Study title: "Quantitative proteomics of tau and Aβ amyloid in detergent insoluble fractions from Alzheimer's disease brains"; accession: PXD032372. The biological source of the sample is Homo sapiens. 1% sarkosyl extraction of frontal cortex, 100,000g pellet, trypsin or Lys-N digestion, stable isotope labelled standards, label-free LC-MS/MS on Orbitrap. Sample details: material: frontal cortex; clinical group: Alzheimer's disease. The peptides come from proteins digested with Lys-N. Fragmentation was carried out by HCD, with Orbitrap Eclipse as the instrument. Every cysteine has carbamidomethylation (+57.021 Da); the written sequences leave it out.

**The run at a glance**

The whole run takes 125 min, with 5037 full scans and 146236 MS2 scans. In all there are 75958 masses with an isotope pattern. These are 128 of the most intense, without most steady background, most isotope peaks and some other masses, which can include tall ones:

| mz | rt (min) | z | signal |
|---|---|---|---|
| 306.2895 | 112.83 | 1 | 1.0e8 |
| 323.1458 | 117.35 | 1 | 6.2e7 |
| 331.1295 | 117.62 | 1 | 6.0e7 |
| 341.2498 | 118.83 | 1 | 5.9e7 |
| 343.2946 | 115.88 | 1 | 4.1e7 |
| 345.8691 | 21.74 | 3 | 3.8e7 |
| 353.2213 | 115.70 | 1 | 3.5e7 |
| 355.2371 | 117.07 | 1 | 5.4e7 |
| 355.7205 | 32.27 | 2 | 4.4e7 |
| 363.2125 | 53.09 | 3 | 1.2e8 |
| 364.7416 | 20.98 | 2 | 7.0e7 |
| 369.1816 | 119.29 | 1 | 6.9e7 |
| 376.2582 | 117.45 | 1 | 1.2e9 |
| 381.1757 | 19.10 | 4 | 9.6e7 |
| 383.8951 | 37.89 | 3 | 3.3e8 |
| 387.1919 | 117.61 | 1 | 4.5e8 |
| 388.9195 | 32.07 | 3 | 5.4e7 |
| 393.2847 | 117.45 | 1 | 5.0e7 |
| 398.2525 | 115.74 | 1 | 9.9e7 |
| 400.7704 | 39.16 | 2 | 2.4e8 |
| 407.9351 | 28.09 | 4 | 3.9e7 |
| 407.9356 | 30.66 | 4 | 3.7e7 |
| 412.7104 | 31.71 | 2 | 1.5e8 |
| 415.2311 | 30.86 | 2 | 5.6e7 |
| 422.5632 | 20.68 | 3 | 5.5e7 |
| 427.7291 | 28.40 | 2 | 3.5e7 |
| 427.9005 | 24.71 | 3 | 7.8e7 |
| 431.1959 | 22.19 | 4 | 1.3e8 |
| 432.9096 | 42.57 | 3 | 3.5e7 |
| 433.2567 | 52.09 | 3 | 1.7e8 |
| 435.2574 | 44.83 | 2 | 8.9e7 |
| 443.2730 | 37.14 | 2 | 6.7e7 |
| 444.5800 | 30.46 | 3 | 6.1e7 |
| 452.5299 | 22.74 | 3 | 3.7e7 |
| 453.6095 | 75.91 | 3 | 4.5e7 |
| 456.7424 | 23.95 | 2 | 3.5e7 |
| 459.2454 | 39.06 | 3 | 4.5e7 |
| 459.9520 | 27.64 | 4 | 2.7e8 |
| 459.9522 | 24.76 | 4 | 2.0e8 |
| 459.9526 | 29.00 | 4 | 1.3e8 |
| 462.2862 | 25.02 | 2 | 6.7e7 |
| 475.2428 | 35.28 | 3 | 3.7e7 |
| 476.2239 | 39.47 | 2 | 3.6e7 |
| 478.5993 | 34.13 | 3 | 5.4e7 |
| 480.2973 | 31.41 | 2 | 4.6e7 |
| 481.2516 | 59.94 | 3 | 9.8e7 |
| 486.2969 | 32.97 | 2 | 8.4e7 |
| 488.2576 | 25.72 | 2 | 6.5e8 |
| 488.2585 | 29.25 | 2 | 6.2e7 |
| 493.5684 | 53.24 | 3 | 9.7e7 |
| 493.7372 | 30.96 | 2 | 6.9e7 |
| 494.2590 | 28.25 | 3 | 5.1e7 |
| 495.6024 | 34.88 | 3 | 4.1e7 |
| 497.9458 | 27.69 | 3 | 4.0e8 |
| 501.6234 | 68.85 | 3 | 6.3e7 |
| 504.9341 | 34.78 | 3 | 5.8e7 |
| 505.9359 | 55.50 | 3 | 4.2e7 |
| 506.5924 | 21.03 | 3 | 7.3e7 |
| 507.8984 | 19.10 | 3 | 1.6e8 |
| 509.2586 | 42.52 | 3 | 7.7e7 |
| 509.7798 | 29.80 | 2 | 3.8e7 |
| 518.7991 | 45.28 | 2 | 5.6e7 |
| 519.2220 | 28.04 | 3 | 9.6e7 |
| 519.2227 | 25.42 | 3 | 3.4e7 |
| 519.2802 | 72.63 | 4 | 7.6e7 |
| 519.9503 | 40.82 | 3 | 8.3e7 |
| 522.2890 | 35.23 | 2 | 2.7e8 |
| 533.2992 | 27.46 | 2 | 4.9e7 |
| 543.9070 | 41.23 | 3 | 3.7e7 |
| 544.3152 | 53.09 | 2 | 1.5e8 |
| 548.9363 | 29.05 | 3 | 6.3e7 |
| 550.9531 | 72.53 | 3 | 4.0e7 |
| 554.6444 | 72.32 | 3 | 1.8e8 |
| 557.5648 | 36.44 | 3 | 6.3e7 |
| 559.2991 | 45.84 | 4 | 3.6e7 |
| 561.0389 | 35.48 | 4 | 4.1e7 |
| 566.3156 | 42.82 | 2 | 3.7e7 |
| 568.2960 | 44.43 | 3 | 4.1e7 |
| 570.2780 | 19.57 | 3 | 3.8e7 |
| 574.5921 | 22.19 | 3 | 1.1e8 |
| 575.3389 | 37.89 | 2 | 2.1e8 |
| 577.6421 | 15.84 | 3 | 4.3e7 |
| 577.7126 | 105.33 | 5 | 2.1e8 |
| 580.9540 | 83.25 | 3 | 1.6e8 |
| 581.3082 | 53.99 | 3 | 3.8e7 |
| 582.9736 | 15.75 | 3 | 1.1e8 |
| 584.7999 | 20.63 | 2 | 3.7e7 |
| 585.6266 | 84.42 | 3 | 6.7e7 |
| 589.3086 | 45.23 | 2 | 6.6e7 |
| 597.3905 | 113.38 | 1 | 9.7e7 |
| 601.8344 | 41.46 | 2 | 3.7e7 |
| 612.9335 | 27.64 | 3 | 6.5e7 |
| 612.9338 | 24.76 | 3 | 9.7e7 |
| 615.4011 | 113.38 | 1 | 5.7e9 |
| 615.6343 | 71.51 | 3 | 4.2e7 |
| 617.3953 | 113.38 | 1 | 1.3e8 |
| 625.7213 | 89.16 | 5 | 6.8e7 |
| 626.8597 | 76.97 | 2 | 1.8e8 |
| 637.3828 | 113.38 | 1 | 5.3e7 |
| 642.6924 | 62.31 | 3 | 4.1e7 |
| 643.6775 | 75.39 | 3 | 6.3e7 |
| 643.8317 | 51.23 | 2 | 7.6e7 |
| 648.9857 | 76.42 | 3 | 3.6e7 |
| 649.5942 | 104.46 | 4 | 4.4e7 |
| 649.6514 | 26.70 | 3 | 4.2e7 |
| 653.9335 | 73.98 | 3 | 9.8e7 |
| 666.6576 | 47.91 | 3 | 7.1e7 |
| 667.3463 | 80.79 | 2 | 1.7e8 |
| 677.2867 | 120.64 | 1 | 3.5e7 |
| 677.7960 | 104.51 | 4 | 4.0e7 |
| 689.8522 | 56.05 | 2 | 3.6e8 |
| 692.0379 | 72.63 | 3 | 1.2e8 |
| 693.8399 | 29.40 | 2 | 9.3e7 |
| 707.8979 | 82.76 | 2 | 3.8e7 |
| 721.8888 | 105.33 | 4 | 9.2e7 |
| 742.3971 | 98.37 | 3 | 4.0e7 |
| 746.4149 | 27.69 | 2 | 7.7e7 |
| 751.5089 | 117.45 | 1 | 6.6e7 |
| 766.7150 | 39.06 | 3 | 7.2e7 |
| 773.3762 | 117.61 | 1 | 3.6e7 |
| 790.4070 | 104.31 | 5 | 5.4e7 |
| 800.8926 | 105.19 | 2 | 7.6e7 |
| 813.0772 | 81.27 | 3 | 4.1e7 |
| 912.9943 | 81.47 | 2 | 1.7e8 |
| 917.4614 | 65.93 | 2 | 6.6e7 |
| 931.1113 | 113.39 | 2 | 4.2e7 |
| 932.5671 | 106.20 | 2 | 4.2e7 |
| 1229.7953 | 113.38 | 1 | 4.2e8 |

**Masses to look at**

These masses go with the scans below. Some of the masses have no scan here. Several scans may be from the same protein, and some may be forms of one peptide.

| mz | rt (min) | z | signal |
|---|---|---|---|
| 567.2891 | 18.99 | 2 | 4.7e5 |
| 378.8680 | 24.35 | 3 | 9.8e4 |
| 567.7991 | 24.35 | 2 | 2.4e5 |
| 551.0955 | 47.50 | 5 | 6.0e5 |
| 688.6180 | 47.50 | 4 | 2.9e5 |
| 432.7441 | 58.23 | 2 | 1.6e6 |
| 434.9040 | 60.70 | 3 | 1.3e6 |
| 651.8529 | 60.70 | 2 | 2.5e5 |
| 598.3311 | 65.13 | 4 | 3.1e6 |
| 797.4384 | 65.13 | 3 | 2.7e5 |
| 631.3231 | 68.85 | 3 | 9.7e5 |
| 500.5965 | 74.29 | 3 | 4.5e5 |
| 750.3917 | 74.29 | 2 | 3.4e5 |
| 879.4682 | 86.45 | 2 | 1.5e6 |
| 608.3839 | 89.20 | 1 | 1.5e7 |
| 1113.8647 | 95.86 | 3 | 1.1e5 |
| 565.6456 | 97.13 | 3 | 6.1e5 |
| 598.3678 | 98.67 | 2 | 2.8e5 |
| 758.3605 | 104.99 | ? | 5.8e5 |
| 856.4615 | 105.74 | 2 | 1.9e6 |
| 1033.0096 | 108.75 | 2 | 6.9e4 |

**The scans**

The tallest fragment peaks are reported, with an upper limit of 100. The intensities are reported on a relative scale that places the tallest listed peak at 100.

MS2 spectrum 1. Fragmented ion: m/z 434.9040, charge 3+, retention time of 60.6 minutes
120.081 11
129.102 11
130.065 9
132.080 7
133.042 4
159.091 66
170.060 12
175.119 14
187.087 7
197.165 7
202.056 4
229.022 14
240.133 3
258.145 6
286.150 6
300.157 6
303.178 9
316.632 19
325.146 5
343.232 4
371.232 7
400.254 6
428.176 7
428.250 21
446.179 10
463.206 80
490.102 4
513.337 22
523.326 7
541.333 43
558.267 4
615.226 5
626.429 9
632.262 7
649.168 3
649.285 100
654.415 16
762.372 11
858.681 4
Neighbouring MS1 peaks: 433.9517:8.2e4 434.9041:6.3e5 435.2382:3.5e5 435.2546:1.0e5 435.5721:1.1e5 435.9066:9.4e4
ID: KEGLLLWCQR
P(correct): 0.99
Protein: Alpha-actinin-1 (ACTN1, P12814) (or a close relative)
Labelled peaks: imm C(cam) = 133.042; imm W = 159.091; y1 = 175.119; b2-H2O = 240.133; b2 = 258.145; y2-NH3 = 286.150; int(EGL) = 300.157; y2 = 303.178; y4-NH3++ = 316.632; y4++ = 325.146; a4 = 400.254; b4 = 428.250; y3-NH3 = 446.179; y3 = 463.206; a5 = 513.337; b5-H2O = 523.326; b5 = 541.333; y4-NH3 = 632.262; y4 = 649.285; b6 = 654.415; y5 = 762.372

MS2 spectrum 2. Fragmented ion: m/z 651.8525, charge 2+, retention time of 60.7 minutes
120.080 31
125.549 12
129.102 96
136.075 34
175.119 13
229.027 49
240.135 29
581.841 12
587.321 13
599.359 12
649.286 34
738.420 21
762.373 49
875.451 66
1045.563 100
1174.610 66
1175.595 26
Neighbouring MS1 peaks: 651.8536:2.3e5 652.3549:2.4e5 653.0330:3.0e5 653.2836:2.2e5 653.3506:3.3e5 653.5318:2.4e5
Same neutral mass as scan 1, in a different charge state and at about the same time. Shared peaks include that scan's y1, y4 and y5.
ID: KEGLLLWCQR
P(correct): 0.99
Protein: Alpha-actinin-1 (ACTN1, P12814) (or a close relative)
Labelled peaks: y1 = 175.119; b2-H2O = 240.135; y4 = 649.286; y5 = 762.373; y6 = 875.451; y8 = 1045.563; y9 = 1174.610

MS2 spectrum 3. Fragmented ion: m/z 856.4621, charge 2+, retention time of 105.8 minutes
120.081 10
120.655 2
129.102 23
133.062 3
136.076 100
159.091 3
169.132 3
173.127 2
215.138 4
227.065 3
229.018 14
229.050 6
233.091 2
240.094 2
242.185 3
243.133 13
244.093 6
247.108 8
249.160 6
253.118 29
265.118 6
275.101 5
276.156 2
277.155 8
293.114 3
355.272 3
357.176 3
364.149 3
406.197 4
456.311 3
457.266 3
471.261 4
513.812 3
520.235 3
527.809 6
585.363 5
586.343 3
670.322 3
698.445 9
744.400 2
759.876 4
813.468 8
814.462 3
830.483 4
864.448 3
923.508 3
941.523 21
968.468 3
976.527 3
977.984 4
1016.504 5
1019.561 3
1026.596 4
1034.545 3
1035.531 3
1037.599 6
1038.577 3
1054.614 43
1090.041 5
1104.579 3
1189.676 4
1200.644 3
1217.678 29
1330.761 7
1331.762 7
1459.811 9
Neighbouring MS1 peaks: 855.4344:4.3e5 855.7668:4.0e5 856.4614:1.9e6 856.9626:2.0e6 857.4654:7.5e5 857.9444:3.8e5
ID: KLLETIDQLYLEYA
P(correct): 0.99
Protein: Alpha-actinin-1 (ACTN1, P12814)
Labelled peaks: imm Y = 136.076; int(TI) = 215.138; b2 = 242.185; int(LE) = 243.133; int(DQ) = 244.093; int(LY-CO) = 249.160; y2 = 253.118; int(EY-CO) = 265.118; int(EY-H2O) = 275.101; int(LY) = 277.155; int(EY) = 293.114; b3 = 355.272; int(IDQ) = 357.176; y3-H2O = 364.149; int(YLE) = 406.197; int(LLET) = 457.266; b8++ = 471.261; b9++ = 527.809; b5 = 585.363; b6 = 698.445; b7 = 813.468; b8-H2O = 923.508; b8 = 941.523; b9-NH3 = 1037.599; b9 = 1054.614; a10 = 1189.676; b10-NH3 = 1200.644; b10 = 1217.678; b11 = 1330.761; b11 isotope = 1331.762; b12 = 1459.811

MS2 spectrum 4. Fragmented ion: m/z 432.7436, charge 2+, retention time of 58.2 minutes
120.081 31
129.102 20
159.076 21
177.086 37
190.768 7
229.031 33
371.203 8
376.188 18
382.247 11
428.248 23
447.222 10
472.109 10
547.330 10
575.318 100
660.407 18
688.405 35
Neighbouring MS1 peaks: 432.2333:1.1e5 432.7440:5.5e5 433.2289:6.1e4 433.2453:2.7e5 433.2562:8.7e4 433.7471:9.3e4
ID: KALDFIAS
P(correct): 0.90
Protein: Alpha-actinin-1 (ACTN1, P12814) (or a close relative)
Labelled peaks: imm F = 120.081; y2-H2O = 159.076; y2 = 177.086; int(LDF) = 376.188; b4 = 428.248; int(ALDF) = 447.222; b5 = 575.318; a6 = 660.407; b6 = 688.405

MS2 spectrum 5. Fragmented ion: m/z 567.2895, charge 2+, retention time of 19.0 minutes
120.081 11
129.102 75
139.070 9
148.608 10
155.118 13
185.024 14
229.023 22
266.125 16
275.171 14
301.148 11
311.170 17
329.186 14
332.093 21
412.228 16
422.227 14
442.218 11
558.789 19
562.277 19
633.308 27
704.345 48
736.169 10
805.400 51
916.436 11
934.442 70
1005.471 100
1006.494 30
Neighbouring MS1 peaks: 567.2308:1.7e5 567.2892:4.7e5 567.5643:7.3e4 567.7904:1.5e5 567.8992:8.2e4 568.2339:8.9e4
ID: KAETAANRIC
P(correct): 0.99
Protein: Alpha-actinin-1 (ACTN1, P12814) (or a close relative)
Labelled peaks: b3-H2O = 311.170; b3 = 329.186; y4 = 562.277; y5 = 633.308; y6 = 704.345; y7 = 805.400; y8-H2O = 916.436; y8 = 934.442; y9 = 1005.471

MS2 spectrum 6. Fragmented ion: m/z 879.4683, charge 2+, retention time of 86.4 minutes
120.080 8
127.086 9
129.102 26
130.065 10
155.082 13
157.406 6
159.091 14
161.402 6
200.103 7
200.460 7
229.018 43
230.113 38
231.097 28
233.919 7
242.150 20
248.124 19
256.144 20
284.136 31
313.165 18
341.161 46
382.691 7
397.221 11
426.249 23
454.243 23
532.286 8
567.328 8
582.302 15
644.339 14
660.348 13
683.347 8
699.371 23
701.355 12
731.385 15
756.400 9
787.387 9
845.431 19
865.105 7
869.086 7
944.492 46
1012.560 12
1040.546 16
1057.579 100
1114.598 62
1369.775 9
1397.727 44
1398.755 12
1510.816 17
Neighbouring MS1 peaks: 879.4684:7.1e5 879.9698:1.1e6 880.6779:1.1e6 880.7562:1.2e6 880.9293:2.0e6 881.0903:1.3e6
ID: KQFGAQANVIGPWIQT
P(correct): 0.99
Protein: Alpha-actinin-1 (ACTN1, P12814)
Labelled peaks: imm F = 120.080; int(GP-CO) = 127.086; int(GP) = 155.082; imm W = 159.091; int(AQ) = 200.103; y2-H2O = 230.113; y2-NH3 = 231.097; int(IQ) = 242.150; y2 = 248.124; int(GPW) = 341.161; int(PWI) = 397.221; int(IGPW) = 454.243; b5 = 532.286; y5 = 644.339; b6 = 660.348; y6-H2O = 683.347; b13++ = 699.371; y6 = 701.355; b7 = 731.385; b8 = 845.431; b9 = 944.492; b10-NH3 = 1040.546; b10 = 1057.579; b11 = 1114.598; b13 = 1397.727; b14 = 1510.816

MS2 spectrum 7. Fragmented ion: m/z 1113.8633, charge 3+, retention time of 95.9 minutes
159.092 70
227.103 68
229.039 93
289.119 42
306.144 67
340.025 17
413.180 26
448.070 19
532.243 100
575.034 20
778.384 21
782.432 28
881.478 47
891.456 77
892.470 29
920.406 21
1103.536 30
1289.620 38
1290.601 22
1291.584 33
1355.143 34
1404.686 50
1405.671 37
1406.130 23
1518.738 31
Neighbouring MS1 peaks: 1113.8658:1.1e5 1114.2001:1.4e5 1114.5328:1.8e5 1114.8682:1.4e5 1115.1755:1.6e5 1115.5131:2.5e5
ID: KATGYQELPDWPEEAPDPSVRNVEVPEWT
P(correct): 0.90
Protein: AP-3 complex subunit beta-2 (AP3B2, Q13367)
Labelled peaks: imm W = 159.092; int(PE) = 227.103; y2 = 306.144; int(WPE) = 413.180; y4 = 532.243; b7 = 778.384; b8 = 891.456; b10 = 1103.536; b11 = 1289.620; b23++ = 1290.601; b24++ = 1355.143; b25++ = 1404.686

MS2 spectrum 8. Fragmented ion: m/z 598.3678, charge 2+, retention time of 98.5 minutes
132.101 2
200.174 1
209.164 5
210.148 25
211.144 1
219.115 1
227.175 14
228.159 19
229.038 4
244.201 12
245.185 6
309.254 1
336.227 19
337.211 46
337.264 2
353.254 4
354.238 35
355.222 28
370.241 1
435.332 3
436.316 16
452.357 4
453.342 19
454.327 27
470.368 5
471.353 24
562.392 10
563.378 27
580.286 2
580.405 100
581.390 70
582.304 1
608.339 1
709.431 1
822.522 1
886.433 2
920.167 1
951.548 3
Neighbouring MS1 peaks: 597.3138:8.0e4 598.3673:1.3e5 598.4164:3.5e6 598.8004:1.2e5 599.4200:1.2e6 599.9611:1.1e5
ID: QLIKELPELL
P(correct): 0.45
Also possible: KIQPEILELI (0.10)
Labelled peaks for the first candidate: y1 = 132.101; y2-H2O = 227.175; y2 = 245.185; b7 = 822.522; b8 = 951.548

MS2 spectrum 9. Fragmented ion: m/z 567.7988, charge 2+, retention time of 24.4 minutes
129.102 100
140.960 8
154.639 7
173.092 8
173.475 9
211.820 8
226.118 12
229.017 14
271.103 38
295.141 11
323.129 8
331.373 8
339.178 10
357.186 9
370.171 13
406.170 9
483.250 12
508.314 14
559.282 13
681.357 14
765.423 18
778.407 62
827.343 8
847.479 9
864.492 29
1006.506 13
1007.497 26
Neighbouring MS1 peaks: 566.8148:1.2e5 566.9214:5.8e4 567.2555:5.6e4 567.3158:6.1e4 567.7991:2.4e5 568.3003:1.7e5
ID: KNNPPTIVHD
P(correct): 0.99
Protein: Target of Myb1 membrane trafficking protein (TOM1, O60784)
Labelled peaks: b2-NH3 = 226.118; y2 = 271.103; b3-H2O = 339.178; b3 = 357.186; y3 = 370.171; y4 = 483.250; int(PPTIV) = 508.314; prec-NH3++ = 559.282; y6 = 681.357; b7 = 765.423; y7 = 778.407; b8 = 864.492

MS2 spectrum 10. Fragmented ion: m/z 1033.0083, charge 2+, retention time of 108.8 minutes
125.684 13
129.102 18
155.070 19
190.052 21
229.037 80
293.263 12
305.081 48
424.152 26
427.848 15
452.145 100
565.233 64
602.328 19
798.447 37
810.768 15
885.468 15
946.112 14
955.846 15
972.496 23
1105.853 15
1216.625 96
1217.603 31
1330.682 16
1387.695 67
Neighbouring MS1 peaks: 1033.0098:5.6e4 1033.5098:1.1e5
ID: [+42.0106]-M[+15.9949]DFLLGNPFSSPVGQRIE
P(correct): 0.99
Protein: Target of Myb1 membrane trafficking protein (TOM1, O60784)
Labelled peaks: b1 = 190.052; b2 = 305.081; a3 = 424.152; b3 = 452.145; b4 = 565.233; y5 = 602.328; y7 = 798.447; y8 = 885.468; y9 = 972.496; y11 = 1216.625; y12 = 1330.682; y13 = 1387.695

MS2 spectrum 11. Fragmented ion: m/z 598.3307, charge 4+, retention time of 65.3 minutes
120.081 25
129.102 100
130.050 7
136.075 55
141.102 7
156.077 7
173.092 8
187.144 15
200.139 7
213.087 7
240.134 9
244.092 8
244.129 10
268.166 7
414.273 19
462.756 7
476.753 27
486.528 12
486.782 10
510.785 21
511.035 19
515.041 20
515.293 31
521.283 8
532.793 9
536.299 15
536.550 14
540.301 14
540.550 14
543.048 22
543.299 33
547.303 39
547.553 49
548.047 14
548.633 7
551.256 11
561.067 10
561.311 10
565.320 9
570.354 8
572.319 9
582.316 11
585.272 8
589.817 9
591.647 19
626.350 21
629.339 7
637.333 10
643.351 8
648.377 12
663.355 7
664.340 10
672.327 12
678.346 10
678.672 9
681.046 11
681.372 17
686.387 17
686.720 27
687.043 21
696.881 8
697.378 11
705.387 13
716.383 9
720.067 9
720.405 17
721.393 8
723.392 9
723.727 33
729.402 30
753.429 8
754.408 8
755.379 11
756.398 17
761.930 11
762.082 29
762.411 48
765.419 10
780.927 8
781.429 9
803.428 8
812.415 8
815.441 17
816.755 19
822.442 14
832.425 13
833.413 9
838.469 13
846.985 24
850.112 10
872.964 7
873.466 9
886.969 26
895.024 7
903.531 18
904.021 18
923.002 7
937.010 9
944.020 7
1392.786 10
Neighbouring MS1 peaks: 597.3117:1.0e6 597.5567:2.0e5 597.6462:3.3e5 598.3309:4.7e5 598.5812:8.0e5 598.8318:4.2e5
ID: KATLPDADKERLAILGIHNEVS
P(correct): 0.99
Protein: Alpha-actinin-1 (ACTN1, P12814)
Labelled peaks: b2 = 200.139; b4 = 414.273; y15+++ = 565.320; y5 = 585.272; b6 = 626.350; b18+++ = 648.377; b19+++ = 686.387; b19+++ isotope = 686.720; b13-NH3++ = 696.881; b7 = 697.378; b13++ = 705.387; b20+++ = 729.402; b14-NH3++ = 753.429; y7 = 755.379; b14++ = 761.930; b21+++ = 762.411; y14-NH3++ = 781.429; b8 = 812.415; b16-NH3++ = 838.469; b16++ = 846.985; b17-NH3++ = 895.024; b17++ = 903.531

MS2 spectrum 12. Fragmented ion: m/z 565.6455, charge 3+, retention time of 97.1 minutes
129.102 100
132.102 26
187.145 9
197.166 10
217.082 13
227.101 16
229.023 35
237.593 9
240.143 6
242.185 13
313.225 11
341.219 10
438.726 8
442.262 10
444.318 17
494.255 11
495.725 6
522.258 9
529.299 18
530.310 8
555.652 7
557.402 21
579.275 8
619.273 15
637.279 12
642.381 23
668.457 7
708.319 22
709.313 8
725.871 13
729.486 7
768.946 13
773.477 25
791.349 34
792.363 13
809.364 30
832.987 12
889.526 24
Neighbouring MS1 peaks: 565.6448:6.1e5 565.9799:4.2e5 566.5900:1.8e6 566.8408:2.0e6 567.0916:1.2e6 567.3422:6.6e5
ID: KDYETATLSEIKALL
P(correct): 0.99
Protein: Alpha-actinin-1 (ACTN1, P12814)
Labelled peaks: y1 = 132.102; b2-NH3 = 227.101; int(IKA) = 313.225; int(EIKA) = 442.262; y4 = 444.318; y5 = 557.402; b5-H2O = 619.273; b5 = 637.279; b6 = 708.319; b13++ = 725.871; y7 = 773.477; b7-H2O = 791.349; b7 = 809.364

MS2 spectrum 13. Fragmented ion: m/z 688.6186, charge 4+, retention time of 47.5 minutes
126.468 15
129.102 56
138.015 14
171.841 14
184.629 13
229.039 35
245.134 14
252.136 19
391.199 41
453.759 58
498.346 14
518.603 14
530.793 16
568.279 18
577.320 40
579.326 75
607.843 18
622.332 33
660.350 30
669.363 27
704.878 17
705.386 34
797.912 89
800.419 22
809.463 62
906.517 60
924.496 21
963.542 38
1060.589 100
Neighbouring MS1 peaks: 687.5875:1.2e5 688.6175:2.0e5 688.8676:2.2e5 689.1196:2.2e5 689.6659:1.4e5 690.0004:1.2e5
ID: KAADRLPNLSSPSAEGPPGPPSGPAPRK
P(correct): 0.90
Protein: Target of Myb1 membrane trafficking protein (TOM1, O60784)
Labelled peaks: y1-H2O = 129.102; int(GPP) = 252.136; y9++ = 453.759; y11++ = 530.793; b11++ = 577.320; y12++ = 579.326; b13-H2O++ = 660.350; b13++ = 669.363; b14++ = 704.878; b16++ = 797.912; y8 = 809.463; y9 = 906.517; y10 = 963.542; y11 = 1060.589

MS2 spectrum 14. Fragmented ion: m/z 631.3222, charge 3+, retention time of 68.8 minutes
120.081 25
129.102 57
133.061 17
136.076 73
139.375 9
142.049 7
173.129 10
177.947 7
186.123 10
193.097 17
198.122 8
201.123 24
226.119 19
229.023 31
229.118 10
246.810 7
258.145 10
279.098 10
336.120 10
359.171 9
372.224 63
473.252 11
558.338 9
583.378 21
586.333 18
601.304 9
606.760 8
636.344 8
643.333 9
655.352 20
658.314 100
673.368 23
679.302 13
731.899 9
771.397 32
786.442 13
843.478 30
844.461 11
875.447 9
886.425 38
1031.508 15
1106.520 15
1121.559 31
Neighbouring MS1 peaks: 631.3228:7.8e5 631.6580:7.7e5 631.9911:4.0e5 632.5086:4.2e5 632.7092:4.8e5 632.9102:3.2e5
ID: KACLISLGYDIGNDPQK
P(correct): 0.99
Protein: a variant or close relative of Alpha-actinin-1 (ACTN1, P12814)
Labelled peaks: y1-H2O = 129.102; imm Y = 136.076; int(IS-CO) = 173.129; int(PQ-CO) = 198.122; int(IS) = 201.123; int(PQ) = 226.119; int(DI) = 229.118; y2-NH3 = 258.145; int(YD) = 279.098; int(GYD) = 336.120; y3 = 372.224; b4 = 473.252; a5 = 558.338; b5 = 586.333; b6-H2O = 655.352; y6 = 658.314; b6 = 673.368; y7 = 771.397; b7 = 786.442; b8 = 843.478; y8 = 886.425; y10 = 1106.520; b10 = 1121.559

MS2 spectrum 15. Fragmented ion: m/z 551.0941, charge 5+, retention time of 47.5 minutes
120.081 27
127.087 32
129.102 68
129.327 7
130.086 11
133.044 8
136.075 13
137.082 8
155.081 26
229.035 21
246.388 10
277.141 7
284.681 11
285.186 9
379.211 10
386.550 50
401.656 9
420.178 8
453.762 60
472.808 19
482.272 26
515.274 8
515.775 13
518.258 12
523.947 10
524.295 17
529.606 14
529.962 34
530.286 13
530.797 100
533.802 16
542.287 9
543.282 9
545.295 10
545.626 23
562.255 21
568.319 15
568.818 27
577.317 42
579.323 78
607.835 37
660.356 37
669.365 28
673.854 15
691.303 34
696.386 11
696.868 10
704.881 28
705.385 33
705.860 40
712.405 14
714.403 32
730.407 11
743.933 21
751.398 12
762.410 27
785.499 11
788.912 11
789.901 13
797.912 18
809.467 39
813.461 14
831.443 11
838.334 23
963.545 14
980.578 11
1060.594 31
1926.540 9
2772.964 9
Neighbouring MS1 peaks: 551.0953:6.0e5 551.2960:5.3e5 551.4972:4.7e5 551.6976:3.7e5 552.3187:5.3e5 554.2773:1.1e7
Same neutral mass as scan 13, at another charge and at about the same time. Recurring here: that scan's b14++, b16++, y8, y9++, y10, y11, y11++ and y12++.
ID: KAADRLPNLSSPSAEGPPGPPSGPAPRK
P(correct): 0.90
Protein: Target of Myb1 membrane trafficking protein (TOM1, O60784)
Labelled peaks: b3-H2O++ = 127.087; y1-H2O = 129.102; y1-NH3 = 130.086; int(GP) = 155.081; y5++ = 284.681; y12+++ = 386.550; y9++ = 453.762; y10++ = 482.272; b5-H2O = 524.295; y11++ = 530.797; b10++ = 533.802; b11-H2O++ = 568.319; b11-NH3++ = 568.818; b11++ = 577.317; y12++ = 579.323; y13++ = 607.835; b13-H2O++ = 660.356; b13++ = 669.365; b14++ = 704.881; b14++ isotope = 705.385; y7 = 712.405; y16++ = 751.398; b16-H2O++ = 788.912; b16++ = 797.912; y8 = 809.467; y10 = 963.545; y11 = 1060.594

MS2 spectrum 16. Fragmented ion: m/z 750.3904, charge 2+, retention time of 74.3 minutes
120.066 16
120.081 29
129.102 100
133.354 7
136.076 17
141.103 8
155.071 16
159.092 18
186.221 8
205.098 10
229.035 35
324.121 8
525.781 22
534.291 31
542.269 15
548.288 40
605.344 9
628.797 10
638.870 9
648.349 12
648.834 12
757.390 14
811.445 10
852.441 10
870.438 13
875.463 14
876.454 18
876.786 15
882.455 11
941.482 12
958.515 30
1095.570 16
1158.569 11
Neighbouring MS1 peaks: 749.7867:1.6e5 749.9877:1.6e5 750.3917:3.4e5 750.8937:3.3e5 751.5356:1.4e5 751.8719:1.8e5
ID: KNVNIQNFHISW
P(correct): 0.90
Protein: Alpha-actinin-1 (ACTN1, P12814)
Labelled peaks: imm F = 120.081; imm W = 159.092; y1 = 205.098; y4 = 542.269; b9++ = 548.288; b11++ = 648.349; b7 = 811.445; b8-NH3 = 941.482; b8 = 958.515; b9 = 1095.570; y9 = 1158.569

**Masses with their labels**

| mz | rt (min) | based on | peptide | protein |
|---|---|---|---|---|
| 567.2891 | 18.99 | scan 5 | KAETAANRIC | ACTN1 (or a close relative) |
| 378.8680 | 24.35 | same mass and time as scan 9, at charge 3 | KNNPPTIVHD | TOM1 |
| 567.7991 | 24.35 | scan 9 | KNNPPTIVHD | TOM1 |
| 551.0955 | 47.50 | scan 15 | KAADRLPNLSSPSAEGPPGPPSGPAPRK | TOM1 |
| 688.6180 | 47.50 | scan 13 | KAADRLPNLSSPSAEGPPGPPSGPAPRK | TOM1 |
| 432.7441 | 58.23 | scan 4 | KALDFIAS | ACTN1 (or a close relative) |
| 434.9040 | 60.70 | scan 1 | KEGLLLWCQR | ACTN1 (or a close relative) |
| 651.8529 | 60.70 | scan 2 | KEGLLLWCQR | ACTN1 (or a close relative) |
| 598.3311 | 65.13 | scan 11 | KATLPDADKERLAILGIHNEVS | ACTN1 |
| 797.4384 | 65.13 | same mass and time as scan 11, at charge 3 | KATLPDADKERLAILGIHNEVS | ACTN1 |
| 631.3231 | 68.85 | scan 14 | KACLISLGYDIGNDPQK | a variant or close relative of ACTN1 |
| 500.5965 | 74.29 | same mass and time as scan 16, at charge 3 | KNVNIQNFHISW | ACTN1 |
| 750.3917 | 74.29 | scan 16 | KNVNIQNFHISW | ACTN1 |
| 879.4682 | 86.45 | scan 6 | KQFGAQANVIGPWIQT | ACTN1 |
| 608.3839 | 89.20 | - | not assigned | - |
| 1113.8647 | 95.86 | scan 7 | KATGYQELPDWPEEAPDPSVRNVEVPEWT | AP3B2 |
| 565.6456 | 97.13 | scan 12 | KDYETATLSEIKALL | ACTN1 |
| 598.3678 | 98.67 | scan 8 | QLIKELPELL (only a guess) | - |
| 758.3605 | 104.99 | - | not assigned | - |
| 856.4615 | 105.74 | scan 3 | KLLETIDQLYLEYA | ACTN1 |
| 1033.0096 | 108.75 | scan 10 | [+42.0106]-M[+15.9949]DFLLGNPFSSPVGQRIE | TOM1 |

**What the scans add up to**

- Scans 1, 2, 3, 4, 5, 6, 11, 12, 14 and 16: 9 peptides of Alpha-actinin-1 (ACTN1, P12814) or of its close relatives.
- Scans 9, 10, 13 and 15: 3 peptides of Target of Myb1 membrane trafficking protein (TOM1, O60784). These scans cover residues 1-18, 106-115 and 452-479 of its 492 residues.